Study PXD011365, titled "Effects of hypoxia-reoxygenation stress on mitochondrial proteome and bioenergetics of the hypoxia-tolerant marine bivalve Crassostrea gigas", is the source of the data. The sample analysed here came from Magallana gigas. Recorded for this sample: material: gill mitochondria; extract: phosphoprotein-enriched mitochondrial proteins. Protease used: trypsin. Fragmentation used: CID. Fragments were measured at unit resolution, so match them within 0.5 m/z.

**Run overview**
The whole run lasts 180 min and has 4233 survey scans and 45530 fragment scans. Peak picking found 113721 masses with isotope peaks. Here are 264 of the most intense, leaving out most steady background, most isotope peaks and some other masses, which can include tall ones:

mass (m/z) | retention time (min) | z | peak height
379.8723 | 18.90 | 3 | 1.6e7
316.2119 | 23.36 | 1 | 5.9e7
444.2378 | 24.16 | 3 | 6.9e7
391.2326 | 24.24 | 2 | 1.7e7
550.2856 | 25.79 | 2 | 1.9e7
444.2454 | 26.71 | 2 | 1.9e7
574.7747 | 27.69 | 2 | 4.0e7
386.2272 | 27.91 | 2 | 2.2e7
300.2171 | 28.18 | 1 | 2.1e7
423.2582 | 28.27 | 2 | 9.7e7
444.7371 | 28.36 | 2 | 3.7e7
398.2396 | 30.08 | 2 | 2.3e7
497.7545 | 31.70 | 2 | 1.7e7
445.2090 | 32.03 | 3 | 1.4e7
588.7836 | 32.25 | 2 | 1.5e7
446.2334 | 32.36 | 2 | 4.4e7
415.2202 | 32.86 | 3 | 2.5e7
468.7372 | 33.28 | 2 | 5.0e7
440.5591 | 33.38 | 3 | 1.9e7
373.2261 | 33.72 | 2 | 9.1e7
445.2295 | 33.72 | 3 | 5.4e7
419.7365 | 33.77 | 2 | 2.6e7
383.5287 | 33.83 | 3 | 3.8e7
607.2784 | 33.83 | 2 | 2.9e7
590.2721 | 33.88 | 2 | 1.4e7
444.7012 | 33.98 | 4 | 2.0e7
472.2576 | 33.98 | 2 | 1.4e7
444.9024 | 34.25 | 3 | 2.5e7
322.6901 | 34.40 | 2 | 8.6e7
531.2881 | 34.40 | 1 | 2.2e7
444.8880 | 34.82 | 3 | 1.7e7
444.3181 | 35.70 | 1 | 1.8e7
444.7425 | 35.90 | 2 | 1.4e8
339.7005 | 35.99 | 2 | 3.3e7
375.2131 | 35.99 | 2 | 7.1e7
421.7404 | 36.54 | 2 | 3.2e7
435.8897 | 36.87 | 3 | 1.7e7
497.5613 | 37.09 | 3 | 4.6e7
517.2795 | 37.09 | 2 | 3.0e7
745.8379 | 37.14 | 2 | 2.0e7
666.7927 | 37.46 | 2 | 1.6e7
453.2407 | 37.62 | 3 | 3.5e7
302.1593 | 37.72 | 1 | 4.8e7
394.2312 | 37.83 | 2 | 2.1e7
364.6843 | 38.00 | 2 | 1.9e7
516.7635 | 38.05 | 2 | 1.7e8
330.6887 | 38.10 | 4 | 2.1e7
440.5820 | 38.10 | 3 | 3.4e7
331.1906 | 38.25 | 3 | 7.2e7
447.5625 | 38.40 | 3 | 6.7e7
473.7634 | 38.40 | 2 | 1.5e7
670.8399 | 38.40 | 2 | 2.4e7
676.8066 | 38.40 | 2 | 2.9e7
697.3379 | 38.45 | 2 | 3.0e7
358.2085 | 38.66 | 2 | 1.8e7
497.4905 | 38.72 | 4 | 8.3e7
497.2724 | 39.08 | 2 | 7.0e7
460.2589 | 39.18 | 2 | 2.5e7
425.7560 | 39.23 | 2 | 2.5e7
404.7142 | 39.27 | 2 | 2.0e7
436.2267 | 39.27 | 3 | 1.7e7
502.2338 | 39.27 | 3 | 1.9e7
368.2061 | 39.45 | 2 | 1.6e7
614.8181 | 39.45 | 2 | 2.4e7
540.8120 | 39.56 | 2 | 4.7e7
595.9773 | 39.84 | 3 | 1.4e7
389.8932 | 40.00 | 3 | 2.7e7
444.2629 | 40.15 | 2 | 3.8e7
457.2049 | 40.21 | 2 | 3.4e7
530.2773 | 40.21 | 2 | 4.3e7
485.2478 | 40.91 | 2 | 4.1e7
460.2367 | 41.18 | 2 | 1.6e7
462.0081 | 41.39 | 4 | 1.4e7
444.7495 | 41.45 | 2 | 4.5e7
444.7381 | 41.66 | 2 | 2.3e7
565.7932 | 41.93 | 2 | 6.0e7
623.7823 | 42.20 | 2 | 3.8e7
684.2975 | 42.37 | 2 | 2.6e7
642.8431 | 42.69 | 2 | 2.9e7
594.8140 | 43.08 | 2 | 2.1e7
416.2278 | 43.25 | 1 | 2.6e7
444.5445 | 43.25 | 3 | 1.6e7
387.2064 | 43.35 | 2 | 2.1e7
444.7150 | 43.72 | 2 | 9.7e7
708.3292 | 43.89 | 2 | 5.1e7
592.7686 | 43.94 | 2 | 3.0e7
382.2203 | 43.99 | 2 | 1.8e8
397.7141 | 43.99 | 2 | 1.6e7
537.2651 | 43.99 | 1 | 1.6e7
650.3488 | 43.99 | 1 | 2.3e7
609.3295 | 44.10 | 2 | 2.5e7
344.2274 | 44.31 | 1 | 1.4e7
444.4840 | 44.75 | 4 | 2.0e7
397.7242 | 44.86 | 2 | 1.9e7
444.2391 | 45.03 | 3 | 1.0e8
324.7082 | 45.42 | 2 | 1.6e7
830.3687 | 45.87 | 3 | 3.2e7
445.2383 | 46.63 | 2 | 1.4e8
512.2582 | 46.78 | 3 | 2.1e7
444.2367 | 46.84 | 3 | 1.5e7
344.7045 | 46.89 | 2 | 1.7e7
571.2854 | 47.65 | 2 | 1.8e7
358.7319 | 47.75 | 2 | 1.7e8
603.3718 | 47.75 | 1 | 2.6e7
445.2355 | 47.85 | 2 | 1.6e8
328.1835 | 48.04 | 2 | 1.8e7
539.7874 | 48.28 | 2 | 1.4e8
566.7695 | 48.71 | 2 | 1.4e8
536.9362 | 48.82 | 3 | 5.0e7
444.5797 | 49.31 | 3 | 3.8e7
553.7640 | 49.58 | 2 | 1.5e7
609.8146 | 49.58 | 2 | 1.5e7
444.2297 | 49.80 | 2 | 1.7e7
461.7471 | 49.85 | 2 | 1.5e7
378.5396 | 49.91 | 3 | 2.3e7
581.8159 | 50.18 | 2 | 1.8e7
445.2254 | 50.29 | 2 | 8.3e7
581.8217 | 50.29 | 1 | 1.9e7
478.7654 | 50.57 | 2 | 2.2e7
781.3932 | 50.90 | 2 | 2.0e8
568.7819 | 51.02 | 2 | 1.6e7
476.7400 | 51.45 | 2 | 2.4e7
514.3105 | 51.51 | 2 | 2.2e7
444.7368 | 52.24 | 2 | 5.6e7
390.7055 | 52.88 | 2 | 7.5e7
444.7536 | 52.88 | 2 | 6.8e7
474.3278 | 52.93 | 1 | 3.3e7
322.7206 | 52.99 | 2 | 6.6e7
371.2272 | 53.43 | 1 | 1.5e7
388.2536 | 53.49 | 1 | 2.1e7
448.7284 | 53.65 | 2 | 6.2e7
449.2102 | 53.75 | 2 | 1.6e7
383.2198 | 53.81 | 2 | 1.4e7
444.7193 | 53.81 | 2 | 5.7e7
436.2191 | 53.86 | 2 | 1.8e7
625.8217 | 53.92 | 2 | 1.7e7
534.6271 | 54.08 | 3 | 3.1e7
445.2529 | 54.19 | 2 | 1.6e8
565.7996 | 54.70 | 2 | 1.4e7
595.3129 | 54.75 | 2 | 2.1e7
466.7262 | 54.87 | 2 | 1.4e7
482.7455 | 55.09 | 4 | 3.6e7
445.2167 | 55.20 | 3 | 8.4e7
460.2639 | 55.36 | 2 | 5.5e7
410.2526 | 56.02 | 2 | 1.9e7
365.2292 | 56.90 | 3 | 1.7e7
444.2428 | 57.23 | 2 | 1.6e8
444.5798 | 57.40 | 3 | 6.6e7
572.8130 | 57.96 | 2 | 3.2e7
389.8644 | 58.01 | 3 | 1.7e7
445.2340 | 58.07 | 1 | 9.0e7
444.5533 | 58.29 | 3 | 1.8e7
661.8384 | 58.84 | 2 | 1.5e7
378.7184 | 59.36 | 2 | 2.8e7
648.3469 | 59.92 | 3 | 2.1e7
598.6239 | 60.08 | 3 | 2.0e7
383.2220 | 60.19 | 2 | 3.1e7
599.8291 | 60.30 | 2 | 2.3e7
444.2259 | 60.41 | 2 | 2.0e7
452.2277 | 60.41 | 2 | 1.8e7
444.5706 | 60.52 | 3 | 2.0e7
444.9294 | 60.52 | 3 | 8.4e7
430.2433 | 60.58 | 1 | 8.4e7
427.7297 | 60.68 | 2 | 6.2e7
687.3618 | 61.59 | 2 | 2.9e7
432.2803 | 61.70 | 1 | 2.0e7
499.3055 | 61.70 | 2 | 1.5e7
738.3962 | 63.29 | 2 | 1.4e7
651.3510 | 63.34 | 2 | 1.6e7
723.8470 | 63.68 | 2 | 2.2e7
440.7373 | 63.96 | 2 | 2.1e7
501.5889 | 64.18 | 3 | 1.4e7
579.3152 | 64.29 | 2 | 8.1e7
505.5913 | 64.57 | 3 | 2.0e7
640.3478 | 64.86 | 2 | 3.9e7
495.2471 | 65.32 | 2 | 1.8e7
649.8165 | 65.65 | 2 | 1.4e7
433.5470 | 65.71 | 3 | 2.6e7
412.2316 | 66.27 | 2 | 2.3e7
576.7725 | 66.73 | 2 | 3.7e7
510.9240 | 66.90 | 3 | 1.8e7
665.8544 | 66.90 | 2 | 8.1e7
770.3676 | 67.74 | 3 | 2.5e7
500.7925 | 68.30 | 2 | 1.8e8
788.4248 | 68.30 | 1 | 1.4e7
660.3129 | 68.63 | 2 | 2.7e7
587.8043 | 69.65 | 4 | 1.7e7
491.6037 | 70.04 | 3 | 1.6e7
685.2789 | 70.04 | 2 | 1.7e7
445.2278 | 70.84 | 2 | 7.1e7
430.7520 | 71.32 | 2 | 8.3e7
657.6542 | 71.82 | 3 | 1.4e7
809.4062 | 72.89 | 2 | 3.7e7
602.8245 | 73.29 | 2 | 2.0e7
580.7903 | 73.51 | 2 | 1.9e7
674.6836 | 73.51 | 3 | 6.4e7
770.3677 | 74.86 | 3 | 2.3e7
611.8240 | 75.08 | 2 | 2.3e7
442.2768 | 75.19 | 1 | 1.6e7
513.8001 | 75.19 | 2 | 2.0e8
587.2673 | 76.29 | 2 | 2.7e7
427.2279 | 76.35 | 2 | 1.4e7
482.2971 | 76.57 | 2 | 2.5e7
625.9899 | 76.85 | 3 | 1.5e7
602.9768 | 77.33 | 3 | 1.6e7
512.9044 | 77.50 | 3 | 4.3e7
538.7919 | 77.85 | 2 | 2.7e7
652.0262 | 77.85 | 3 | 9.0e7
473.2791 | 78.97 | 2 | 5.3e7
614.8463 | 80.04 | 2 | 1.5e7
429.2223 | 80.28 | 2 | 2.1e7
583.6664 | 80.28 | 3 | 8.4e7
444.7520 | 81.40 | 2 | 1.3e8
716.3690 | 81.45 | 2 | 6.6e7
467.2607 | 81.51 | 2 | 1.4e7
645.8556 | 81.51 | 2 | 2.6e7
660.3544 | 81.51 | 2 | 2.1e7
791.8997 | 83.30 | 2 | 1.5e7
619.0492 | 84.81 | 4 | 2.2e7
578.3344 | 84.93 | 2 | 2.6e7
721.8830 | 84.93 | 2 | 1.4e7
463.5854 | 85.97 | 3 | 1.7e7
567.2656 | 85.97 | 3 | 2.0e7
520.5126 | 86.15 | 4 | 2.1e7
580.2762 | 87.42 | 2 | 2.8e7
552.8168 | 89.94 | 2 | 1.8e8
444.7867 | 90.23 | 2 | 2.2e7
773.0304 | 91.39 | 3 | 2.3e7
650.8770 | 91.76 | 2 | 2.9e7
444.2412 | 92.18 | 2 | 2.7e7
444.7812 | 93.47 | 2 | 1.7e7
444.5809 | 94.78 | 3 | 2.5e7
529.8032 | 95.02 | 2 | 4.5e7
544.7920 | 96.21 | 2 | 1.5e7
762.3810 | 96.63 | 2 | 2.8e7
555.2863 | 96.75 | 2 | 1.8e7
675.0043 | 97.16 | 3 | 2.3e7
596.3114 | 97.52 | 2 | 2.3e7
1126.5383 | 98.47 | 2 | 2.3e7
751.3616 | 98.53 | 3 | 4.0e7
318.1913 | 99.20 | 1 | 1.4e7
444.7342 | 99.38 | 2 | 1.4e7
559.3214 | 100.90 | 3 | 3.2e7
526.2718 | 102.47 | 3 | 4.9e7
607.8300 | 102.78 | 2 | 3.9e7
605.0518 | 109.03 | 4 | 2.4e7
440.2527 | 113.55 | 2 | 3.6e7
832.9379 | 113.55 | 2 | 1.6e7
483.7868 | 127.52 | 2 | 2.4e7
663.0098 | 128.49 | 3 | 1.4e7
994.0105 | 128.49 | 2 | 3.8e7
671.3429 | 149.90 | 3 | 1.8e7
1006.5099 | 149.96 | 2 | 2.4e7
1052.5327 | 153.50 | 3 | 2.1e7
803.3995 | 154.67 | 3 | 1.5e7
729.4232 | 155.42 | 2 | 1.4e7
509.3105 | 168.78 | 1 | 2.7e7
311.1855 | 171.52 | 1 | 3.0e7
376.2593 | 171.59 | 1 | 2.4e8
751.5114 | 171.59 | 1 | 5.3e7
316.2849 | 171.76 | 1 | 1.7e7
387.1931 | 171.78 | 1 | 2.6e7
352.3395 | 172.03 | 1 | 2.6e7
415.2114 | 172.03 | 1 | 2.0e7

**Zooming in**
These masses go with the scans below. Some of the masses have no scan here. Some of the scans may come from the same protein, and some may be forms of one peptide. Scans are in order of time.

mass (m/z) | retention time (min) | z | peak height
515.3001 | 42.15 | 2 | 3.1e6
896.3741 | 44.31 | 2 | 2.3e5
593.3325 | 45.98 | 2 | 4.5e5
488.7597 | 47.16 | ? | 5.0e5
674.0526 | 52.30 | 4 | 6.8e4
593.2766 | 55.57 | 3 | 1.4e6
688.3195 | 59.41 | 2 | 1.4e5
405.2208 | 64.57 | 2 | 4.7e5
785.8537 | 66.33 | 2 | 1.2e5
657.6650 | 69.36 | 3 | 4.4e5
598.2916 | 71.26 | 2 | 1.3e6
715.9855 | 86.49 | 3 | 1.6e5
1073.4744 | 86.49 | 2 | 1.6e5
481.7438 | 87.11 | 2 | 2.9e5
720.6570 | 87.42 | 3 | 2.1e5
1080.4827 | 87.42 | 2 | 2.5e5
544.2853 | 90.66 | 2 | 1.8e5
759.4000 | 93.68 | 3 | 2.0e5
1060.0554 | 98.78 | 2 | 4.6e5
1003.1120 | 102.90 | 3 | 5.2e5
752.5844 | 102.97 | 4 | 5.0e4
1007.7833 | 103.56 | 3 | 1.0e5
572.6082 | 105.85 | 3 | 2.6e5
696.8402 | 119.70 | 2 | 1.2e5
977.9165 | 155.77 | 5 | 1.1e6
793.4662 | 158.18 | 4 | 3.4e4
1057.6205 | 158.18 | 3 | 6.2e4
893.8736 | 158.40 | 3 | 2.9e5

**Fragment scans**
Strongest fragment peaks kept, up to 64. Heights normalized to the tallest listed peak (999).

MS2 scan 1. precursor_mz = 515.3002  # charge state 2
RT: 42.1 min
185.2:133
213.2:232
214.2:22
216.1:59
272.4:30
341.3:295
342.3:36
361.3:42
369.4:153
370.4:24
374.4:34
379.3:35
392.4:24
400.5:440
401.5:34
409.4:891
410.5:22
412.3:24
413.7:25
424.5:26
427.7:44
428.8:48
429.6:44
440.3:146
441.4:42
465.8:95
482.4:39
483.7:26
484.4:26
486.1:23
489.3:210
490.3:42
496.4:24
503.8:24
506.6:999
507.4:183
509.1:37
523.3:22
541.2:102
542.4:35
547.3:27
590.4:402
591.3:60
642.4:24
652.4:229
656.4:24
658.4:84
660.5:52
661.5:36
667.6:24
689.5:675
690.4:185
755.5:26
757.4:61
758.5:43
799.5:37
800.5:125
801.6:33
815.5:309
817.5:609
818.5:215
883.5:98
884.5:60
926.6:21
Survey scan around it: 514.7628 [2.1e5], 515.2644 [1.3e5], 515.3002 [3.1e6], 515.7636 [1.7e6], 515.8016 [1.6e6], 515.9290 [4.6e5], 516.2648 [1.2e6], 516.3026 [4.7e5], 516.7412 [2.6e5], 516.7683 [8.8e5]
Suggested sequence: VLQVTDVQK (confidence 99%)
Source protein: a variant or close relative of Ig-like domain-containing protein (A0A8W8NE56, Magallana gigas)
Ion assignments: 185.2 a2 | 213.2 b2 | 341.3 b3 | 374.4 y3 | 400.5 y7-18^2+ | 409.4 y7^2+ | 440.3 b4 | 441.4 b4 isotope | 465.8 y8^2+ | 489.3 y4 | 490.3 y4 isotope | 506.6 prec-18^2+ | 523.3 b5-18 | 541.2 b5 | 542.4 b5 isotope | 590.4 y5 | 591.3 y5 isotope | 656.4 b6 | 689.5 y6 | 690.4 y6 isotope | 755.5 b7 | 799.5 y7-18 | 800.5 y7-17 | 801.6 y7-17 isotope | 817.5 y7 | 818.5 y7 isotope | 883.5 b8 | 884.5 b8 isotope

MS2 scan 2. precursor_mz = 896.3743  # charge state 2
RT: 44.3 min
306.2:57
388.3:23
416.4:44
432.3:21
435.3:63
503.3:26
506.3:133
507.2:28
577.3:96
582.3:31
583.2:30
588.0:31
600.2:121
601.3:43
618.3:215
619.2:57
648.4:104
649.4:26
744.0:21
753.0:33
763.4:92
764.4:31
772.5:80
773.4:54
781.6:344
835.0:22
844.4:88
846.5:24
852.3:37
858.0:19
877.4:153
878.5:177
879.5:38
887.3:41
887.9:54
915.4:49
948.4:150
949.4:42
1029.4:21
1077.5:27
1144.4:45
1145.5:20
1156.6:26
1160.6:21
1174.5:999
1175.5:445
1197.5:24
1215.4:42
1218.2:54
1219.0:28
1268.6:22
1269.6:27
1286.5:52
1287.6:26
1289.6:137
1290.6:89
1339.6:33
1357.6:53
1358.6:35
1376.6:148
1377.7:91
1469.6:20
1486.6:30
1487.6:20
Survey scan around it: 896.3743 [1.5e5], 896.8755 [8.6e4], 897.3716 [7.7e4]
Suggested sequence: TEGQSDPEANDAAAEMR (confidence 99%)
Source protein: Succinyl-CoA:3-ketoacid-coenzyme A transferase (A0A8W8MR00, Magallana gigas)
Ion assignments: 306.2 y2 | 388.3 a4 | 416.4 b4 | 435.3 y3 | 503.3 b5 | 506.3 y4 | 507.2 y4 isotope | 577.3 y5 | 588.0 y11^2+ | 600.2 b6-18 | 618.3 b6 | 619.2 b6 isotope | 648.4 y6 | 649.4 y6 isotope | 753.0 y14^2+ | 763.4 y7 | 764.4 y7 isotope | 781.6 y15^2+ | 844.4 b8 | 877.4 y8 | 915.4 b9 | 948.4 y9 | 949.4 y9 isotope | 1029.4 b10 | 1077.5 y10 | 1144.4 b11 | 1145.5 b11 isotope | 1156.6 y11-18 | 1174.5 y11 | 1175.5 y11 isotope | 1197.5 b12-18 | 1215.4 b12 | 1268.6 b13-18 | 1269.6 b13-17 | 1286.5 b13 | 1287.6 b13 isotope | 1289.6 y12 | 1290.6 y12 isotope | 1339.6 b14-18 | 1357.6 b14 | 1376.6 y13 | 1377.7 y13 isotope | 1469.6 b15-17 | 1486.6 b15

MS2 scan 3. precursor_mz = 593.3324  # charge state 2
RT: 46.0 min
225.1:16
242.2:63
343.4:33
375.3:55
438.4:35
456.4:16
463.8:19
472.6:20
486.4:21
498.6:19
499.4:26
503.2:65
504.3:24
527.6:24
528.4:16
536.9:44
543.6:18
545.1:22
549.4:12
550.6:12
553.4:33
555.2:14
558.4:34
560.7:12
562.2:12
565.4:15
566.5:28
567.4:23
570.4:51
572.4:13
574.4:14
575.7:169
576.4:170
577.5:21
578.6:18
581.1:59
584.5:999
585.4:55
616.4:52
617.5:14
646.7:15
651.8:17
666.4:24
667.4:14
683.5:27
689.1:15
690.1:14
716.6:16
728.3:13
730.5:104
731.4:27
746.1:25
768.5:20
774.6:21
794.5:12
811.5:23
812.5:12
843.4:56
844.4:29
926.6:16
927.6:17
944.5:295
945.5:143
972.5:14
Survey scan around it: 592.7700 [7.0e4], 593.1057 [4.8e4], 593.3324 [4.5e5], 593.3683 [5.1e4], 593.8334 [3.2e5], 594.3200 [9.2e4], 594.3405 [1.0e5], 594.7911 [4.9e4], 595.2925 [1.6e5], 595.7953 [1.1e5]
Suggested sequence: LQTLNLQNNK (confidence 99%)
Source protein: TIR domain-containing protein (A0A8W8JET8, Magallana gigas)
Ion assignments: 242.2 b2 | 343.4 b3 | 375.3 y3 | 438.4 b4-18 | 486.4 y4-17 | 503.2 y4 | 504.3 y4 isotope | 536.9 y9^2+ | 553.4 b5-17 | 570.4 b5 | 584.5 prec-18^2+ | 616.4 y5 | 617.5 y5 isotope | 666.4 b6-17 | 667.4 b6-17 isotope | 683.5 b6 | 730.5 y6 | 731.4 y6 isotope | 811.5 b7 | 812.5 b7 isotope | 843.4 y7 | 844.4 y7 isotope | 944.5 y8 | 945.5 y8 isotope

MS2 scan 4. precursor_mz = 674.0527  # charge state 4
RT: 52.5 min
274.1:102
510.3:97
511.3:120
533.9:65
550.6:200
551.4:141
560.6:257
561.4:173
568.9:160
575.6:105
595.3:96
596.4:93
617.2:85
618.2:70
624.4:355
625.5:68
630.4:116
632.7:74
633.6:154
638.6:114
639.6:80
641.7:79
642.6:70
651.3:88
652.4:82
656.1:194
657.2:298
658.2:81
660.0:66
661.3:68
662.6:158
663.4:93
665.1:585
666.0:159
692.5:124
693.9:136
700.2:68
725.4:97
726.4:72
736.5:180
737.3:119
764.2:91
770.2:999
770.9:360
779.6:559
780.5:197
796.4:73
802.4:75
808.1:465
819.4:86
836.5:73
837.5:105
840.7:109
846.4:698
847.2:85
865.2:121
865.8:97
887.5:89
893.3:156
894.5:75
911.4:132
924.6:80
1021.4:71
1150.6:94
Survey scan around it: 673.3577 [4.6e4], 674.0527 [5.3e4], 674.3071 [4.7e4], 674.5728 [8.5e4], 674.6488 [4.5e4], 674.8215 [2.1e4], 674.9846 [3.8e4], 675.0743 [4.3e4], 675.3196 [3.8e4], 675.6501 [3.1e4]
Suggested sequence: unidentified

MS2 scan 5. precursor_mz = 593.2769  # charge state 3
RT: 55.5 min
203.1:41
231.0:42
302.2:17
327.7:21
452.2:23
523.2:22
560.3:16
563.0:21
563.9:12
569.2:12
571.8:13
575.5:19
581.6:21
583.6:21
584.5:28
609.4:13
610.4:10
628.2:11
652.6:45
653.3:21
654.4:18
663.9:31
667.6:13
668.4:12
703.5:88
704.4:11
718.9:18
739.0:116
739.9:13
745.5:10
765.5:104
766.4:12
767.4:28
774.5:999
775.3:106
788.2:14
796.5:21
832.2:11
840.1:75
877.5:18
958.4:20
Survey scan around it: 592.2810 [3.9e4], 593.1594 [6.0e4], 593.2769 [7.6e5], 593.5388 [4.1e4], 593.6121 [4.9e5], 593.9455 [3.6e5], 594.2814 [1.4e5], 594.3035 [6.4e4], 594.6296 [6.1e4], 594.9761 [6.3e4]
Suggested sequence: VMAATSAHELDEAYNR (confidence 99%)
Source protein: AN1-type zinc finger protein 6 (A0A8W8P276, Magallana gigas)
Ion assignments: 203.1 a2 | 231.0 b2 | 452.2 y3 | 523.2 y4 | 663.9 b13^2+ | 703.5 y12^2+ | 739.0 y13^2+ | 765.5 y14-18^2+ | 767.4 y6 | 774.5 y14^2+ | 840.1 y15^2+

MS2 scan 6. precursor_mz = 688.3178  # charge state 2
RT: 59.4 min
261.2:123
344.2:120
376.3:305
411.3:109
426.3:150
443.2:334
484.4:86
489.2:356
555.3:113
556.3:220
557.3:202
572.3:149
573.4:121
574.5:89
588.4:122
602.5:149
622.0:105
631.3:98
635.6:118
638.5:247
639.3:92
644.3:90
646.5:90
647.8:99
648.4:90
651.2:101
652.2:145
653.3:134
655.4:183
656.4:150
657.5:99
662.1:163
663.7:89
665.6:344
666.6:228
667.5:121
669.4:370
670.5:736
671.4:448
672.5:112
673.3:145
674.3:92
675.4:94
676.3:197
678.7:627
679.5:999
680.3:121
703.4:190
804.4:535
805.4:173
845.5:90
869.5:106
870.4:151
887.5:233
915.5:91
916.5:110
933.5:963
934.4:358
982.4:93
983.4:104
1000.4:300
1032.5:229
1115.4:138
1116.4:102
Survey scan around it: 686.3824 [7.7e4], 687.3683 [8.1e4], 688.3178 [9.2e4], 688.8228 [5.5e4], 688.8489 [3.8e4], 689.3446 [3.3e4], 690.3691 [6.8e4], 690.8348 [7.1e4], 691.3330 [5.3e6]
Suggested sequence: DGGNVETDVIDNK (confidence 99%)
Source protein: Uncharacterized protein (A0A8W8JFV9, Magallana gigas)
Ion assignments: 261.2 y2 | 344.2 b4 | 376.3 y3 | 443.2 b5 | 489.2 y4 | 555.3 b6-17 | 572.3 b6 | 588.4 y5 | 602.5 y11^2+ | 673.3 b7 | 679.5 prec-18^2+ | 703.4 y6 | 804.4 y7 | 805.4 y7 isotope | 869.5 b9-18 | 870.4 b9-17 | 887.5 b9 | 915.5 y8-18 | 933.5 y8 | 934.4 y8 isotope | 982.4 b10-18 | 983.4 b10-17 | 1000.4 b10 | 1032.5 y9 | 1115.4 b11 | 1116.4 b11 isotope

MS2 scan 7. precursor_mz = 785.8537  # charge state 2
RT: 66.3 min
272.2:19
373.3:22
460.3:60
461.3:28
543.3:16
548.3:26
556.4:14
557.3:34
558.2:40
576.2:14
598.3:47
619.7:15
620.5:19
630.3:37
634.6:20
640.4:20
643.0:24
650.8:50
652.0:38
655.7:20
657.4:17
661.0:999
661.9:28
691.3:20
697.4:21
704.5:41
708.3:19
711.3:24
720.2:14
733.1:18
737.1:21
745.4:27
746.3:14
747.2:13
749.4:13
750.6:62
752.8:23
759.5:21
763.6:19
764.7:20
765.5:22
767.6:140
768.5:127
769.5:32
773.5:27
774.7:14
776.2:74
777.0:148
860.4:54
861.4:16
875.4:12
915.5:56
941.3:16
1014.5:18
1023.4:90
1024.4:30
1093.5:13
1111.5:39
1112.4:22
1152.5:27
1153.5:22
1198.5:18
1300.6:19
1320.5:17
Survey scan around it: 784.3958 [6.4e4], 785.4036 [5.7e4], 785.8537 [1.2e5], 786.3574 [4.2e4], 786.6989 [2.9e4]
Suggested sequence: YSPAEYDDGISTPR (confidence 99%)
Source protein: Uncharacterized protein (A0A8W8MFL7, Magallana gigas)
Ion assignments: 460.3 y4 | 548.3 b5 | 630.3 y6 | 661.0 y12^2+ | 704.5 y13^2+ | 711.3 b6 | 745.4 y7 | 746.3 y7 isotope | 777.0 prec-18^2+ | 860.4 y8 | 861.4 y8 isotope | 941.3 b8 | 1023.4 y9 | 1024.4 y9 isotope | 1111.5 b10 | 1112.4 b10 isotope | 1152.5 y10 | 1153.5 y10 isotope | 1198.5 b11

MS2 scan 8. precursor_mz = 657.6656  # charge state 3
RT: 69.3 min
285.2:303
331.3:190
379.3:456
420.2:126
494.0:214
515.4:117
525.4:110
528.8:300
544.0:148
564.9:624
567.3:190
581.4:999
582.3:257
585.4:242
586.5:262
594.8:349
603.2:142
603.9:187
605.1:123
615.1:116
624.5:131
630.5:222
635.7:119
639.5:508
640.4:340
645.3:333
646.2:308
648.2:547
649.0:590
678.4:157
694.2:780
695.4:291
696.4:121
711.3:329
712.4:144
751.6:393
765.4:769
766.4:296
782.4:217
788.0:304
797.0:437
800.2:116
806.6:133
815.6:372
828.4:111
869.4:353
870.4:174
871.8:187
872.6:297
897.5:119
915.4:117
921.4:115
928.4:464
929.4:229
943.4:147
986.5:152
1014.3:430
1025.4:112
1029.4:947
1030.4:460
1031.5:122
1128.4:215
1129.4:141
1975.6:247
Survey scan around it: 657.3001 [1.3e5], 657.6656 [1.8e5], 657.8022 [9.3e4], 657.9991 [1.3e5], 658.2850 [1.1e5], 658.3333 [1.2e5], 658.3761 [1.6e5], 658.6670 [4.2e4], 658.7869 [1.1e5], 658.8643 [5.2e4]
Suggested sequence: EVIKDTNDKYAISDFGR (confidence 99%)
Source protein: Ig-like domain-containing protein (A0A8W8NE56, Magallana gigas)
Ion assignments: 379.3 y3 | 494.0 y4 | 528.8 y9^2+ | 544.0 y14^3+ | 567.3 b5-18 | 581.4 y5 | 582.3 y5 isotope | 585.4 b5 | 586.5 y10^2+ | 594.8 b10-18^2+ | 603.9 b10^2+ | 630.5 b11-18^2+ | 639.5 b11^2+ | 694.2 y6 or y12^2+ | 751.6 y13^2+ | 765.4 y7 | 766.4 y7 isotope | 782.4 b7-18 | 788.0 b14-18^2+ | 797.0 b14^2+ | 800.2 b7 | 806.6 y14-18^2+ | 815.6 y14^2+ | 871.8 y15^2+ | 897.5 b8-18 | 915.4 b8 | 921.4 y16^2+ | 928.4 y8 | 929.4 y8 isotope

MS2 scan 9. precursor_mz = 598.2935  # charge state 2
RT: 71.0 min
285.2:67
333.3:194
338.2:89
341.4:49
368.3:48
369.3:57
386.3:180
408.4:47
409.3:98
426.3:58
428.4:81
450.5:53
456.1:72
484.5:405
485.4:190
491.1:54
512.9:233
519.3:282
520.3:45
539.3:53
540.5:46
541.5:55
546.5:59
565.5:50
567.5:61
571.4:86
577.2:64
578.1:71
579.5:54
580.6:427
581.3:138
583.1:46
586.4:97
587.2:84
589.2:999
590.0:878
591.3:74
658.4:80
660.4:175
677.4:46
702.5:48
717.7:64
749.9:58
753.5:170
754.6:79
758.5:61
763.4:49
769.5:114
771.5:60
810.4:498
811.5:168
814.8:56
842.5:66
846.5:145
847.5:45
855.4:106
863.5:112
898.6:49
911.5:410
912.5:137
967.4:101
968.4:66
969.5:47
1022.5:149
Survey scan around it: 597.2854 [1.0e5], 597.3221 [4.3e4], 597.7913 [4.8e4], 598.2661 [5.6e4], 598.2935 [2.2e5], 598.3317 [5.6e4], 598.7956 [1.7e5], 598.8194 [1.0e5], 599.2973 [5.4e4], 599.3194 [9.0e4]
Suggested sequence: GNLTGYAWGTR (confidence 99%)
Source protein: 28S ribosomal protein S34, mitochondrial (CGI_10025756, K1RJH1, Magallana gigas)
Ion assignments: 285.2 b3 | 333.3 y3 | 369.3 b4-17 | 386.3 b4 | 426.3 b5-17 | 512.9 y9^2+ | 519.3 y4 | 520.3 y4 isotope | 589.2 prec-18^2+ | 660.4 b7-17 | 677.4 b7 | 753.5 y6 | 754.6 y6 isotope | 810.4 y7 | 811.5 y7 isotope | 846.5 b8-17 | 847.5 b8-17 isotope | 863.5 b8 | 911.5 y8 | 912.5 y8 isotope

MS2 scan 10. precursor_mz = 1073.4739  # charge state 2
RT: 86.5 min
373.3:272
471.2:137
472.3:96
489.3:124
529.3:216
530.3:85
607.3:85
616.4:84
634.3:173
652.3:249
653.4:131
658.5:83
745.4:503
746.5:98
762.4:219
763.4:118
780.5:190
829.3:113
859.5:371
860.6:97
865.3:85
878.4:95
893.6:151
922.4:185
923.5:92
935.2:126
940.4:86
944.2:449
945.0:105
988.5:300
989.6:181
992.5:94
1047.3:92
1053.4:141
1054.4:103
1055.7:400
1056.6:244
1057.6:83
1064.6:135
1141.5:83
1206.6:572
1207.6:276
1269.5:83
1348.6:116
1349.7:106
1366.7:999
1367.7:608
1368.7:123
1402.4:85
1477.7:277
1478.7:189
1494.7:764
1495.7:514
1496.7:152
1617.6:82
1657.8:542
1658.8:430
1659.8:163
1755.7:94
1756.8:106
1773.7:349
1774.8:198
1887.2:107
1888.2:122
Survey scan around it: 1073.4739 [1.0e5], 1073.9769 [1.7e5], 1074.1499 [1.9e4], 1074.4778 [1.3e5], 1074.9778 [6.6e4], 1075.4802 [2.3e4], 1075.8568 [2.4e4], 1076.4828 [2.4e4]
Suggested sequence: GSDTGAYQC[Carbamidomethyl]MSENSEGVLLK (confidence 99%)
Source protein: Ig-like domain-containing protein (A0A8W8NE56, Magallana gigas)
Ion assignments: 373.3 y3 | 471.2 b6-18 | 472.3 y4 | 489.3 b6 | 529.3 y5 | 530.3 y5 isotope | 634.3 b7-18 | 652.3 b7 | 653.4 b7 isotope | 658.5 y6 | 745.4 y7 | 746.5 y7 isotope | 762.4 b8-18 | 829.3 y14^2+ | 859.5 y8 | 860.6 y8 isotope | 893.6 y16^2+ | 922.4 b9-18 | 923.5 b9-18 isotope | 940.4 b9 | 944.2 y17^2+ | 988.5 y9 | 989.6 y9 isotope | 1053.4 b10-18 | 1064.6 prec-18^2+ | 1141.5 b11-17 | 1206.6 y11 | 1207.6 y11 isotope | 1269.5 b12-18 | 1348.6 y12-18 | 1349.7 y12-18 isotope | 1366.7 y12 | 1367.7 y12 isotope | 1477.7 y13-17 | 1478.7 y13-17 isotope | 1494.7 y13 | 1495.7 y13 isotope | 1617.6 b15 | 1657.8 y14 | 1658.8 y14 isotope | 1755.7 b17-18 | 1756.8 b17-18 isotope | 1773.7 b17 | 1774.8 b17 isotope

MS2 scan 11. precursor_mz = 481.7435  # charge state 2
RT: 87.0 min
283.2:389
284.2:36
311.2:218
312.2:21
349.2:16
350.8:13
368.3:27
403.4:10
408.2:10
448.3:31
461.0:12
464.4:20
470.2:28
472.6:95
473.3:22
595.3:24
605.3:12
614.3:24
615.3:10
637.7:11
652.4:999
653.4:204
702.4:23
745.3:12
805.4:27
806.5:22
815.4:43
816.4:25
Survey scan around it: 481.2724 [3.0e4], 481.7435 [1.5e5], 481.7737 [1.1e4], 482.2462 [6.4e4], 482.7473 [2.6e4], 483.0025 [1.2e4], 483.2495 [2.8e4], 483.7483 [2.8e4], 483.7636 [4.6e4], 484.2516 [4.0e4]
Suggested sequence: FYGFVMAK (confidence 99%)
Source protein: AN1-type zinc finger protein 6 (A0A8W8P276, Magallana gigas)
Ion assignments: 283.2 a2 | 311.2 b2 | 349.2 y3 | 368.3 b3 | 448.3 y4 | 472.6 prec-18^2+ | 595.3 y5 | 614.3 b5 | 615.3 b5 isotope | 652.4 y6 | 653.4 y6 isotope | 745.3 b6 | 815.4 y7 | 816.4 b7

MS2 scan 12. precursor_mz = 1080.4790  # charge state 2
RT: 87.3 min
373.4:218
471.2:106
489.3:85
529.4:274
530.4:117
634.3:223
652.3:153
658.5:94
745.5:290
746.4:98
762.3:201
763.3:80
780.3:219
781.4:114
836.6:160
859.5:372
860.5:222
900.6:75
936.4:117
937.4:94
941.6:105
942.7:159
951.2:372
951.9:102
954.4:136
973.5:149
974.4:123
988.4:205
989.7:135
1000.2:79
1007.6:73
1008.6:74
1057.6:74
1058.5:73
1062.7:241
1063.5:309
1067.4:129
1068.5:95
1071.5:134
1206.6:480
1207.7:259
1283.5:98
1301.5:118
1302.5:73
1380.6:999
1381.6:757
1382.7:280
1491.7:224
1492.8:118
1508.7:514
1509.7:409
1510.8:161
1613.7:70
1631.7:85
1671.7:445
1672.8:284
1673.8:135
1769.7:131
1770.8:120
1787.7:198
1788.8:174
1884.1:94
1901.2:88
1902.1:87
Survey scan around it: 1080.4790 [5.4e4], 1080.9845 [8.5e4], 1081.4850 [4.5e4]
Relative to scan 10, the neutral mass is about 14.01 Da heavier. Shared peaks include scan 10's b7, y3, y5, y6, y7, y8, y9 and y11. Shifted by that mass: scan 10's b9 to 954.4, b15 to 1631.7, b17 to 1787.7, y12 to 1380.6, y13 to 1508.7.
Suggested sequence: GSDTGAYQC[Propionamide]MSENSEGVLLK (confidence 90%)
Source protein: Ig-like domain-containing protein (A0A8W8NE56, Magallana gigas)
Ion assignments: 373.4 y3 | 471.2 b6-18 | 489.3 b6 | 529.4 y5 | 530.4 y5 isotope | 634.3 b7-18 | 652.3 b7 | 658.5 y6 | 745.5 y7 | 746.4 y7 isotope | 762.3 b8-18 | 780.3 b8 | 781.4 b8 isotope | 836.6 y14^2+ | 859.5 y8 | 860.5 y8 isotope | 900.6 y16^2+ | 936.4 b9-18 | 951.2 y17^2+ | 954.4 b9 | 988.4 y9 | 1008.6 y18^2+ | 1057.6 y10-18 | 1067.4 b10-18 | 1068.5 b10-18 isotope | 1071.5 prec-18^2+ | 1206.6 y11 | 1207.7 y11 isotope | 1283.5 b12-18 | 1301.5 b12 | 1302.5 b12 isotope | 1380.6 y12 | 1381.6 y12 isotope | 1491.7 y13-17 | 1492.8 y13-17 isotope | 1508.7 y13 | 1509.7 y13 isotope | 1613.7 b15-18 | 1631.7 b15 | 1671.7 y14 | 1672.8 y14 isotope | 1769.7 b17-18 | 1770.8 b17-18 isotope | 1787.7 b17 | 1788.8 b17 isotope

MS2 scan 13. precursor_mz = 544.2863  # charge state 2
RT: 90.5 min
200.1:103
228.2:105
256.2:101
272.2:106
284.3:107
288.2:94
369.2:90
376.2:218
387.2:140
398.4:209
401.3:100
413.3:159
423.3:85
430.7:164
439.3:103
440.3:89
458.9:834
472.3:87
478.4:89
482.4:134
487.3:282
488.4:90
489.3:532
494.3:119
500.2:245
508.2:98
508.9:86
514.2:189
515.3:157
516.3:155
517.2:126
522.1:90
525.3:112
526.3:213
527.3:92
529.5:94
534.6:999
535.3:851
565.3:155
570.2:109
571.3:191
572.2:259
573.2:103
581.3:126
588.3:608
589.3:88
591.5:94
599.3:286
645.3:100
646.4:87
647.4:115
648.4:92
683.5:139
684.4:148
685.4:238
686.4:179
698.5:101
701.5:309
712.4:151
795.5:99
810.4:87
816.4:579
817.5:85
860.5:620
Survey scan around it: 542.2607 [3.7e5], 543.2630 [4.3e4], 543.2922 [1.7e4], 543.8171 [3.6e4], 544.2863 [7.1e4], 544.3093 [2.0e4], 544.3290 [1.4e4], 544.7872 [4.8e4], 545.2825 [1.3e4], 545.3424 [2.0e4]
Suggested sequence: N[Deamidated]GVDLVIDGGK (confidence 95%)
Source protein: Ig-like domain-containing protein (A0A8W8NE56, Magallana gigas)
Ion assignments: 272.2 b3 | 369.2 b4-18 | 376.2 y4 | 387.2 b4 | 472.3 y5-17 or a5 | 489.3 y5 | 500.2 b5 | 535.3 prec-18^2+ | 571.3 y6-17 or a6 | 581.3 b6-18 | 588.3 y6 | 589.3 y6 isotope | 599.3 b6 | 684.4 y7-17 or a7 | 701.5 y7 | 712.4 b7 | 810.4 b8-17 | 816.4 y8 | 817.5 y8 isotope

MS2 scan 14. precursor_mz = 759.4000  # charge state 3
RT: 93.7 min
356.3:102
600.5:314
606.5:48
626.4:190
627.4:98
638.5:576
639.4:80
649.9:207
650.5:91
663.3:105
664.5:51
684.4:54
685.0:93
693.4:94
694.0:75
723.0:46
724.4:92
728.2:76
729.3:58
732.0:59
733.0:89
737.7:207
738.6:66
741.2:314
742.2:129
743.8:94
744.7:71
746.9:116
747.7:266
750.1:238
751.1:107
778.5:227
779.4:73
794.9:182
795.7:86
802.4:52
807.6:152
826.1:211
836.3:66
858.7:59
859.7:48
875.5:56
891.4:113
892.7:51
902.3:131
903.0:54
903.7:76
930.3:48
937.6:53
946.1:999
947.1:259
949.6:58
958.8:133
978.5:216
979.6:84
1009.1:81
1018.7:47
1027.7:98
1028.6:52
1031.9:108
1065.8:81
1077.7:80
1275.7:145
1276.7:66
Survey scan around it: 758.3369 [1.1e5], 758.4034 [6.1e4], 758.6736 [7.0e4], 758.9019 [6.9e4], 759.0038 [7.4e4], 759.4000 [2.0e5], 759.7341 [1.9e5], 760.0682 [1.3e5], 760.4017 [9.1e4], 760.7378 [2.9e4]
Suggested sequence: RN[Deamidated]GVVVPNSQFVSIDGSTGTLK (confidence 98%)
Source protein: Ig-like domain-containing protein (A0A8W8NE56, Magallana gigas)
Ion assignments: 600.5 b11^2+ | 606.5 y6 | 626.4 b6 | 627.4 b6 isotope | 649.9 b12^2+ | 663.3 y7 | 664.5 y7 isotope | 684.4 b13-18^2+ | 693.4 b13^2+ | 741.2 b14-18^2+ | 750.1 b14^2+ | 778.5 y8 | 779.4 y8 isotope | 807.6 b15^2+ | 826.1 y16^2+ | 875.5 y17^2+ | 891.4 y9 | 949.6 b19-18^2+ | 958.8 b19^2+ | 978.5 y10 | 979.6 y10 isotope | 1009.1 b20^2+ | 1065.8 b21^2+ | 1077.7 y11

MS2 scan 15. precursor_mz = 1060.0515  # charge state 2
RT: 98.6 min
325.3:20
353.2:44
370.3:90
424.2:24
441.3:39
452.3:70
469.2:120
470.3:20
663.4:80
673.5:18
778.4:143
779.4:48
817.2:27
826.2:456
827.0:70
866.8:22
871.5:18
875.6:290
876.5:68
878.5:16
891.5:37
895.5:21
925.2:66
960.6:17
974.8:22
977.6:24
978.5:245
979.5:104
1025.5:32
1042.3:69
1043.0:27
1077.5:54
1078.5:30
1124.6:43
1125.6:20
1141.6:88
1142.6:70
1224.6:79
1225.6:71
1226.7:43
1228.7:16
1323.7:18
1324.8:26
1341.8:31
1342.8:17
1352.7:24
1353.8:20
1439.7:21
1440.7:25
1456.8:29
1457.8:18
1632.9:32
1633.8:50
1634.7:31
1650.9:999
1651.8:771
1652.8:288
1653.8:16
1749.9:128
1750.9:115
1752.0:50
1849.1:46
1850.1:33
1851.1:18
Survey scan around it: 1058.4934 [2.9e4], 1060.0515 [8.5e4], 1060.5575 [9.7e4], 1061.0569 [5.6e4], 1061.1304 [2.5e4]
Against scan 14, this peptide measures about 157.09 Da lighter. Recurring here: scan 14's y8, y9, y10, y11, y16^2+ and y17^2+. Moved by the same mass: scan 14's b6 to 469.2 (b5 here).
Suggested sequence: NGVVVPNSQFVSIDGSTGTLK (confidence 99%)
Source protein: Ig-like domain-containing protein (A0A8W8NE56, Magallana gigas)
Ion assignments: 353.2 b4-17 | 370.3 b4 | 441.3 a5 | 452.3 b5-17 | 469.2 b5 | 470.3 b5 isotope | 778.4 y8 | 779.4 y8 isotope | 826.2 y16^2+ | 875.6 y17^2+ | 878.5 b9-17 | 891.5 y9 | 895.5 b9 | 978.5 y10 | 979.5 y10 isotope | 1025.5 b10-17 | 1077.5 y11 | 1078.5 y11 isotope | 1124.6 b11-17 | 1125.6 b11-17 isotope | 1141.6 b11 | 1142.6 b11 isotope | 1224.6 y12 | 1225.6 y12 isotope | 1323.7 b13-18 | 1324.8 b13-17 | 1341.8 b13 | 1342.8 b13 isotope | 1352.7 y13 | 1353.8 y13 isotope | 1456.8 b14 | 1457.8 b14 isotope | 1632.9 y16-18 | 1633.8 y16-17 | 1634.7 y16-17 isotope | 1650.9 y16 | 1651.8 y16 isotope | 1749.9 y17 | 1750.9 y17 isotope | 1849.1 y18 | 1850.1 y18 isotope

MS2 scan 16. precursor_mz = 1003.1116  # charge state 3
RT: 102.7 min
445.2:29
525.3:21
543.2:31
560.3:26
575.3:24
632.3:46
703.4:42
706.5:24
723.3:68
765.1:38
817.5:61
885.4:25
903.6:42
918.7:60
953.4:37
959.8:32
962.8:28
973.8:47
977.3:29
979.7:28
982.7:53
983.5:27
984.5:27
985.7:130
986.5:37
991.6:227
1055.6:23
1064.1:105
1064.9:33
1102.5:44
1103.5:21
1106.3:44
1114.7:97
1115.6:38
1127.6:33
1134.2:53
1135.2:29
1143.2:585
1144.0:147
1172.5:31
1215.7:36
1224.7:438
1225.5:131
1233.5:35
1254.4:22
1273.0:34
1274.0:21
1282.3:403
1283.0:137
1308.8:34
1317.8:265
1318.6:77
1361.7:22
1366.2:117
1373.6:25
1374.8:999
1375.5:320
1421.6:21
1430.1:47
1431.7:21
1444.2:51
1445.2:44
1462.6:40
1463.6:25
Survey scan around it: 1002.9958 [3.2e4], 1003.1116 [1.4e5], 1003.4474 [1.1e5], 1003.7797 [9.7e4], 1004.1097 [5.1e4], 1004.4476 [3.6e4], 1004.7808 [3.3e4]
Suggested sequence: MQNADYGTYQC[Carbamidomethyl]FATNDYGTSLSKPFK (confidence 90%)
Source protein: Ig-like domain-containing protein (A0A8W8NE56, Magallana gigas)
Ion assignments: 445.2 b4 | 543.2 b5-17 | 560.3 b5 | 723.3 b6 | 765.1 y14^2+ | 918.7 y16^2+ | 982.7 y17^2+ | 1064.1 y18^2+ | 1114.7 y19^2+ | 1127.6 y10 | 1143.2 y20^2+ | 1172.5 b10 | 1224.7 y21^2+ | 1282.3 y22^2+ | 1317.8 y23^2+ | 1374.8 y24^2+ | 1462.6 b12-17 | 1463.6 b12-17 isotope

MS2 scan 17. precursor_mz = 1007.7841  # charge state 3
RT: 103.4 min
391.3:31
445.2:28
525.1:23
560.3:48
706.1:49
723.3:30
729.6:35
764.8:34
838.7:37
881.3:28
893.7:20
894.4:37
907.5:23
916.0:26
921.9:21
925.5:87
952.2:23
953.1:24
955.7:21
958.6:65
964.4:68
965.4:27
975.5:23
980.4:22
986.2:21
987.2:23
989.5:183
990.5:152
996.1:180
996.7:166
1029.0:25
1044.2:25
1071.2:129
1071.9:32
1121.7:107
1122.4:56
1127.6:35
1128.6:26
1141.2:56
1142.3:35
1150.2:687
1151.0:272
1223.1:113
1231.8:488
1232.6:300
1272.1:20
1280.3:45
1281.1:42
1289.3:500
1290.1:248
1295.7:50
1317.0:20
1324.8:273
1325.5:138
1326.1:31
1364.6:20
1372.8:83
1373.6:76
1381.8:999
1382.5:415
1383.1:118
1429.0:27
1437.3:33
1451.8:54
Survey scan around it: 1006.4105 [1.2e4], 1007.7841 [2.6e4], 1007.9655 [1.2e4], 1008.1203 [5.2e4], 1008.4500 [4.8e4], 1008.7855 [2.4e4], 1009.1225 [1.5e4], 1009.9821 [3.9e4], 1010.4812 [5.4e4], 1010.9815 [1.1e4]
Compared with scan 16, this peptide measures about 14.02 Da heavier. The peaks in common include that scan's b4, b5, b6, y10 and y14^2+. Moved by the same mass, divided by the ion's charge: scan 16's y16^2+ to 925.5, y17^2+ to 989.5, y18^2+ to 1071.2, y19^2+ to 1121.7, y20^2+ to 1150.2.
Suggested sequence: MQNADYGTYQC[Propionamide]FATNDYGTSLSKPFK (confidence 85%)
Source protein: Ig-like domain-containing protein (A0A8W8NE56, Magallana gigas)
Ion assignments: 391.3 y3 | 445.2 b4 | 560.3 b5 | 723.3 b6 | 729.6 y13^2+ | 764.8 y14^2+ | 838.7 y15^2+ | 881.3 b8 | 907.5 y8 | 925.5 y16^2+ | 989.5 y17^2+ | 1071.2 y18^2+ | 1121.7 y19^2+ | 1127.6 y10 | 1128.6 y10 isotope | 1150.2 y20^2+ | 1231.8 y21^2+ | 1289.3 y22^2+ | 1324.8 y23^2+ | 1372.8 y24-18^2+ | 1381.8 y24^2+

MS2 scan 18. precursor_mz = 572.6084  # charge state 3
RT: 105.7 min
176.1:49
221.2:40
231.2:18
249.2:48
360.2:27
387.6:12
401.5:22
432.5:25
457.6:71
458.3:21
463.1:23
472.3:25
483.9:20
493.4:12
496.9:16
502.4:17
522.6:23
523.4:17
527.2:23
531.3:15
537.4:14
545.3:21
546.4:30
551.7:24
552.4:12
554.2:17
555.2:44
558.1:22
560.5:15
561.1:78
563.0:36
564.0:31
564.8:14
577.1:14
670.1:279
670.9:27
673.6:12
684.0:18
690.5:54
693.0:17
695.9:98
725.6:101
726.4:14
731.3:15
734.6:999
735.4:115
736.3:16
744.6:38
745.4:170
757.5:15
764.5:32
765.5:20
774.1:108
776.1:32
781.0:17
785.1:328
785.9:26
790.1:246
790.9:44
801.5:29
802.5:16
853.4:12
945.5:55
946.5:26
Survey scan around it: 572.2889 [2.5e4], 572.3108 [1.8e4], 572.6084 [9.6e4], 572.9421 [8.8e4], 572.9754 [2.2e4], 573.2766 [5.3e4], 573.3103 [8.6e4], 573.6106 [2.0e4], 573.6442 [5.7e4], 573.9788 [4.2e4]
Suggested sequence: FTEWC[Carbamidomethyl]EVFDQVKK (confidence 99%)
Source protein: Sema domain-containing protein (A0A8W8HRI7, Magallana gigas)
Ion assignments: 221.2 a2 | 249.2 b2 | 360.2 b3-18 | 432.5 y7^2+ | 670.1 y10^2+ | 725.6 y11-18^2+ | 734.6 y11^2+ | 764.5 y6 | 765.5 y6 isotope | 785.1 y12^2+

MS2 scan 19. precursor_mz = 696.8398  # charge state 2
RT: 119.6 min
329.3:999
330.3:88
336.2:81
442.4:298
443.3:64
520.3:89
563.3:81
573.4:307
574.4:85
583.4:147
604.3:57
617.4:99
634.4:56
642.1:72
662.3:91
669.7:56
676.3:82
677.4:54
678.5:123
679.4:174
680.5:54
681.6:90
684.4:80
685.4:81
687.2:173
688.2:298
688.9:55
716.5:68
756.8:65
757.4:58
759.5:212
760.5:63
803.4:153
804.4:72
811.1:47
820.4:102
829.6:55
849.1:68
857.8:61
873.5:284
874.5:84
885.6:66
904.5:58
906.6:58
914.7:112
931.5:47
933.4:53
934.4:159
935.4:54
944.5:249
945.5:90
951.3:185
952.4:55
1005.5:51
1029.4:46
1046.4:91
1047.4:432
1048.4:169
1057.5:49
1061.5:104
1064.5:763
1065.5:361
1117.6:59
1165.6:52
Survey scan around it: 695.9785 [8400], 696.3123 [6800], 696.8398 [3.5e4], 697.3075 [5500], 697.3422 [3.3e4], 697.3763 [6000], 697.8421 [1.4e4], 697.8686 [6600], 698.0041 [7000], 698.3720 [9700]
Suggested sequence: YGDLANWMIPGR (confidence 99%)
Source protein: Succinyl-CoA:3-ketoacid-coenzyme A transferase (A0A8W8MR00, Magallana gigas)
Ion assignments: 329.3 y3 | 336.2 b3 | 442.4 y4 | 443.3 y4 isotope | 520.3 b5 | 573.4 y5 | 574.4 y5 isotope | 634.4 b6 | 688.2 prec-18^2+ | 759.5 y6 | 760.5 y6 isotope | 803.4 b7-17 | 804.4 b7-17 isotope | 820.4 b7 | 873.5 y7 | 874.5 y7 isotope | 933.4 b8-18 | 934.4 b8-17 | 935.4 b8-17 isotope | 944.5 y8 | 945.5 y8 isotope | 951.3 b8 | 952.4 b8 isotope | 1046.4 b9-18 | 1047.4 b9-17 | 1048.4 b9-17 isotope | 1057.5 y9 | 1064.5 b9 | 1065.5 b9 isotope

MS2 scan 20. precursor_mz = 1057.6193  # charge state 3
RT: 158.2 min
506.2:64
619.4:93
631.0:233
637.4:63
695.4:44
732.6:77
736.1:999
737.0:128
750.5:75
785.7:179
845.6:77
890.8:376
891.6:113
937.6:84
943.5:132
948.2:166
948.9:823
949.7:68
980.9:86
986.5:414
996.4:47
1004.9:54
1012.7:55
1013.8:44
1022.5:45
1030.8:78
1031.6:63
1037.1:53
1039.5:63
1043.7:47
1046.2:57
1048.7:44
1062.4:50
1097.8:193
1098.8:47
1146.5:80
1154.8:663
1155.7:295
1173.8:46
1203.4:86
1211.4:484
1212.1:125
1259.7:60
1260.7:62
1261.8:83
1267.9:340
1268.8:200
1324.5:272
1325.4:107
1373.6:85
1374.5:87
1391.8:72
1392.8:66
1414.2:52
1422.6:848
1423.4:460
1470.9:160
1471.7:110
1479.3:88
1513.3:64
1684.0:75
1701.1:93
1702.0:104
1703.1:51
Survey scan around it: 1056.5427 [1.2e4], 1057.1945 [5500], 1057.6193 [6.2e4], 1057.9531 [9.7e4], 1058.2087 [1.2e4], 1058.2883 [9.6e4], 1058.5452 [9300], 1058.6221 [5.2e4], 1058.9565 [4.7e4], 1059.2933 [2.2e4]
Suggested sequence: ITLPVLLLNANNDPLVPLPLLEIGKEYAK (confidence 99%)
Source protein: AN1-type zinc finger protein 6 (A0A8W8P276, Magallana gigas)
Ion assignments: 506.2 b5-18 | 619.4 b6-18 | 631.0 y11^2+ | 637.4 b6 | 695.4 y6 | 736.1 b14-18^2+ or y13^2+ | 750.5 b7 | 785.7 y14^2+ | 890.8 y16^2+ | 937.6 y8 | 948.2 y17^2+ | 948.9 y26^3+ | 986.5 y27^3+ | 1030.8 b10-18 | 1048.7 b10 | 1062.4 y19^2+ | 1097.8 y20^2+ | 1154.8 y21^2+ | 1211.4 y22^2+ | 1259.7 b12-17 | 1260.7 y11 | 1267.9 y23^2+ | 1324.5 y24^2+ | 1373.6 y12 or y25^2+ | 1391.8 b13 | 1392.8 b13 isotope | 1422.6 y26^2+ | 1470.9 y13 | 1471.7 y13 isotope | 1479.3 y27^2+ | 1684.0 b16-17 | 1701.1 b16 | 1702.0 b16 isotope

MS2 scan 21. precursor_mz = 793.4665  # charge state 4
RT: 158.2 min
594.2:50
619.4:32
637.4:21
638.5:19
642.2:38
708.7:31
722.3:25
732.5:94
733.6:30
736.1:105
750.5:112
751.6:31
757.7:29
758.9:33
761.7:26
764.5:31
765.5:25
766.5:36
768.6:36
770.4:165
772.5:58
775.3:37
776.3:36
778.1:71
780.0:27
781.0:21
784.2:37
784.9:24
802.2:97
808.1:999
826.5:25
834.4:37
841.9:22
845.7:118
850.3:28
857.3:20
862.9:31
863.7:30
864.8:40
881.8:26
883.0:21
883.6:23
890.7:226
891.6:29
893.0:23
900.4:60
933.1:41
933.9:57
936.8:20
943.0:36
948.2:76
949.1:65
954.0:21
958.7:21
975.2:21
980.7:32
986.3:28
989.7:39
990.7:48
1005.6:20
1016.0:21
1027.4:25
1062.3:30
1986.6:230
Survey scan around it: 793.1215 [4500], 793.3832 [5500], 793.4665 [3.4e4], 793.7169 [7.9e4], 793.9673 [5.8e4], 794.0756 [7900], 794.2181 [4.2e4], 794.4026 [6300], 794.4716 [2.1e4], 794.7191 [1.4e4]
Same neutral mass as scan 20, at another charge and at about the same time. Shared peaks include that scan's b6, b7, y17^2+ and y19^2+.
Suggested sequence: ITLPVLLLNANNDPLVPLPLLEIGKEYAK (confidence 90%)
Source protein: AN1-type zinc finger protein 6 (A0A8W8P276, Magallana gigas)
Ion assignments: 619.4 b6-18 | 637.4 b6 | 732.5 b7-18 | 733.6 b7-18 isotope | 736.1 b14-18^2+ or y13^2+ | 750.5 b7 | 751.6 b7 isotope | 770.4 y21^3+ | 808.1 y22^3+ or y7 | 845.7 b8-18 or y23^3+ | 890.7 y16^2+ or b17-18^2+ | 948.2 y17^2+ | 1062.3 y19^2+

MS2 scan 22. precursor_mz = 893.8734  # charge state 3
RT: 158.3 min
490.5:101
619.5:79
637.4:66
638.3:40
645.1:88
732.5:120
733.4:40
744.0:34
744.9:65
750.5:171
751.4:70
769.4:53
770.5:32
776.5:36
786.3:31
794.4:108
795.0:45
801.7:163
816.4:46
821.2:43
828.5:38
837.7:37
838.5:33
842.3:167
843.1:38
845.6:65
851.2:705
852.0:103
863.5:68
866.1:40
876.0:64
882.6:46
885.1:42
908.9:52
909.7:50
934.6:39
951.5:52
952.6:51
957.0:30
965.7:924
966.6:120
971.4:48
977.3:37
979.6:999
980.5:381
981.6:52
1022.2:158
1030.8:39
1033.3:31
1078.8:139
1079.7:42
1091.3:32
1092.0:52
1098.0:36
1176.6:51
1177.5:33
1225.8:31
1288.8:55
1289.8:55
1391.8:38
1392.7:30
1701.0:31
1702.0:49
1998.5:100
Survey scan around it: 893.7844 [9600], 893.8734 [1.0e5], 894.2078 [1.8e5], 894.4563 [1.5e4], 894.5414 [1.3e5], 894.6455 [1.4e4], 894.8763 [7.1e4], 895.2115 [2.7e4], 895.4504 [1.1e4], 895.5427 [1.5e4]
Relative to scan 20, the neutral mass is about 491.24 Da lighter. Shared peaks include that scan's b6, b7, b13 and b16. Moved by the same mass, divided by the ion's charge: that scan's y11 to 769.4 (y7 here), y13 to 979.6 (y9 here), y16^2+ to 645.1 (y12^2+ here), y19^2+ to 816.4 (y15^2+ here), y21^2+ to 908.9 (y17^2+ here).
Suggested sequence: ITLPVLLLNANNDPLVPLPLLEIGK (confidence 90%)
Source protein: AN1-type zinc finger protein 6 (A0A8W8P276, Magallana gigas)
Ion assignments: 490.5 y9^2+ | 619.5 b6-18 | 637.4 b6 | 645.1 y12^2+ | 732.5 b7-18 | 733.4 b7-18 isotope | 744.9 b14^2+ | 750.5 b7 | 769.4 y7 | 770.5 y7 isotope | 801.7 b15^2+ | 816.4 y15^2+ | 845.6 b8-18 | 851.2 b16^2+ | 863.5 b8 | 882.6 y8 | 908.9 y17^2+ | 965.7 y18^2+ | 979.6 y9 | 980.5 y9 isotope | 1022.2 y19^2+ | 1078.8 y20^2+ or y10 | 1176.6 y22^2+ | 1288.8 y12 | 1289.8 y12 isotope | 1391.8 b13 | 1392.7 b13 isotope | 1701.0 b16

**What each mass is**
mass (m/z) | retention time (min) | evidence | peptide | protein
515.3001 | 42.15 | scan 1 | VLQVTDVQK | a variant or close relative of Ig-like domain-containing protein (A0A8W8NE56)
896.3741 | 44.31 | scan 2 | TEGQSDPEANDAAAEMR | Succinyl-CoA:3-ketoacid-coenzyme A transferase (A0A8W8MR00)
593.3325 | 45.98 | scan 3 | LQTLNLQNNK | TIR domain-containing protein (A0A8W8JET8)
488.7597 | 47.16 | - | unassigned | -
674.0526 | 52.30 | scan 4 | unassigned | -
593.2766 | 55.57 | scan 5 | VMAATSAHELDEAYNR | AN1-type zinc finger protein 6 (A0A8W8P276)
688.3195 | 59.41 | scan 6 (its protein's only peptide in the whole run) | DGGNVETDVIDNK | Uncharacterized protein (A0A8W8JFV9) (rests on one peptide)
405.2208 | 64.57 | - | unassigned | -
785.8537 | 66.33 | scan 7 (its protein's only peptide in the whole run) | YSPAEYDDGISTPR | Uncharacterized protein (A0A8W8MFL7) (rests on one peptide)
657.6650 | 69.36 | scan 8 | EVIKDTNDKYAISDFGR | Ig-like domain-containing protein (A0A8W8NE56)
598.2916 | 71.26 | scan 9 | GNLTGYAWGTR | 28S ribosomal protein S34, mitochondrial (K1RJH1)
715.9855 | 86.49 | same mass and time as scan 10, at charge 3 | GSDTGAYQC[Carbamidomethyl]MSENSEGVLLK | Ig-like domain-containing protein (A0A8W8NE56)
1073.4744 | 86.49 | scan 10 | GSDTGAYQC[Carbamidomethyl]MSENSEGVLLK | Ig-like domain-containing protein (A0A8W8NE56)
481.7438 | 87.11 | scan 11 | FYGFVMAK | AN1-type zinc finger protein 6 (A0A8W8P276)
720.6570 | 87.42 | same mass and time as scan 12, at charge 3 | GSDTGAYQC[Propionamide]MSENSEGVLLK | Ig-like domain-containing protein (A0A8W8NE56)
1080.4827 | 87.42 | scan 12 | GSDTGAYQC[Propionamide]MSENSEGVLLK | Ig-like domain-containing protein (A0A8W8NE56)
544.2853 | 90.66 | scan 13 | N[Deamidated]GVDLVIDGGK | Ig-like domain-containing protein (A0A8W8NE56)
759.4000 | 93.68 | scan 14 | RN[Deamidated]GVVVPNSQFVSIDGSTGTLK | Ig-like domain-containing protein (A0A8W8NE56)
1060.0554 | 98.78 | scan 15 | NGVVVPNSQFVSIDGSTGTLK | Ig-like domain-containing protein (A0A8W8NE56)
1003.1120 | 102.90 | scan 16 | MQNADYGTYQC[Carbamidomethyl]FATNDYGTSLSKPFK | Ig-like domain-containing protein (A0A8W8NE56)
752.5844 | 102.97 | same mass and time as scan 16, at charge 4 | MQNADYGTYQC[Carbamidomethyl]FATNDYGTSLSKPFK | Ig-like domain-containing protein (A0A8W8NE56)
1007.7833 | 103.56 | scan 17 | MQNADYGTYQC[Propionamide]FATNDYGTSLSKPFK | Ig-like domain-containing protein (A0A8W8NE56)
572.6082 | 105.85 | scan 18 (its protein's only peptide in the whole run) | FTEWC[Carbamidomethyl]EVFDQVKK | Sema domain-containing protein (A0A8W8HRI7) (rests on one peptide)
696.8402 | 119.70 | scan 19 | YGDLANWMIPGR | Succinyl-CoA:3-ketoacid-coenzyme A transferase (A0A8W8MR00)
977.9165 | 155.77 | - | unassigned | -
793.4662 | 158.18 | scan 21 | ITLPVLLLNANNDPLVPLPLLEIGKEYAK | AN1-type zinc finger protein 6 (A0A8W8P276)
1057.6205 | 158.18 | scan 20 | ITLPVLLLNANNDPLVPLPLLEIGKEYAK | AN1-type zinc finger protein 6 (A0A8W8P276)
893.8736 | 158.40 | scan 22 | ITLPVLLLNANNDPLVPLPLLEIGK | AN1-type zinc finger protein 6 (A0A8W8P276)

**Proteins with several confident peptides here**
- Scans 1, 8, 10, 12, 13, 14, 15, 16 and 17: 7 peptides of Ig-like domain-containing protein (A0A8W8NE56, Magallana gigas) or of its close relatives.
- Scans 2 and 19: 2 peptides of Succinyl-CoA:3-ketoacid-coenzyme A transferase (A0A8W8MR00, Magallana gigas). These scans cover residues 288-304 and 409-420 of its 522 residues.
- Scans 5, 11, 20, 21 and 22: 4 peptides of AN1-type zinc finger protein 6 (A0A8W8P276, Magallana gigas). These scans cover residues 48-55, 84-99 and 123-151 of its 451 residues.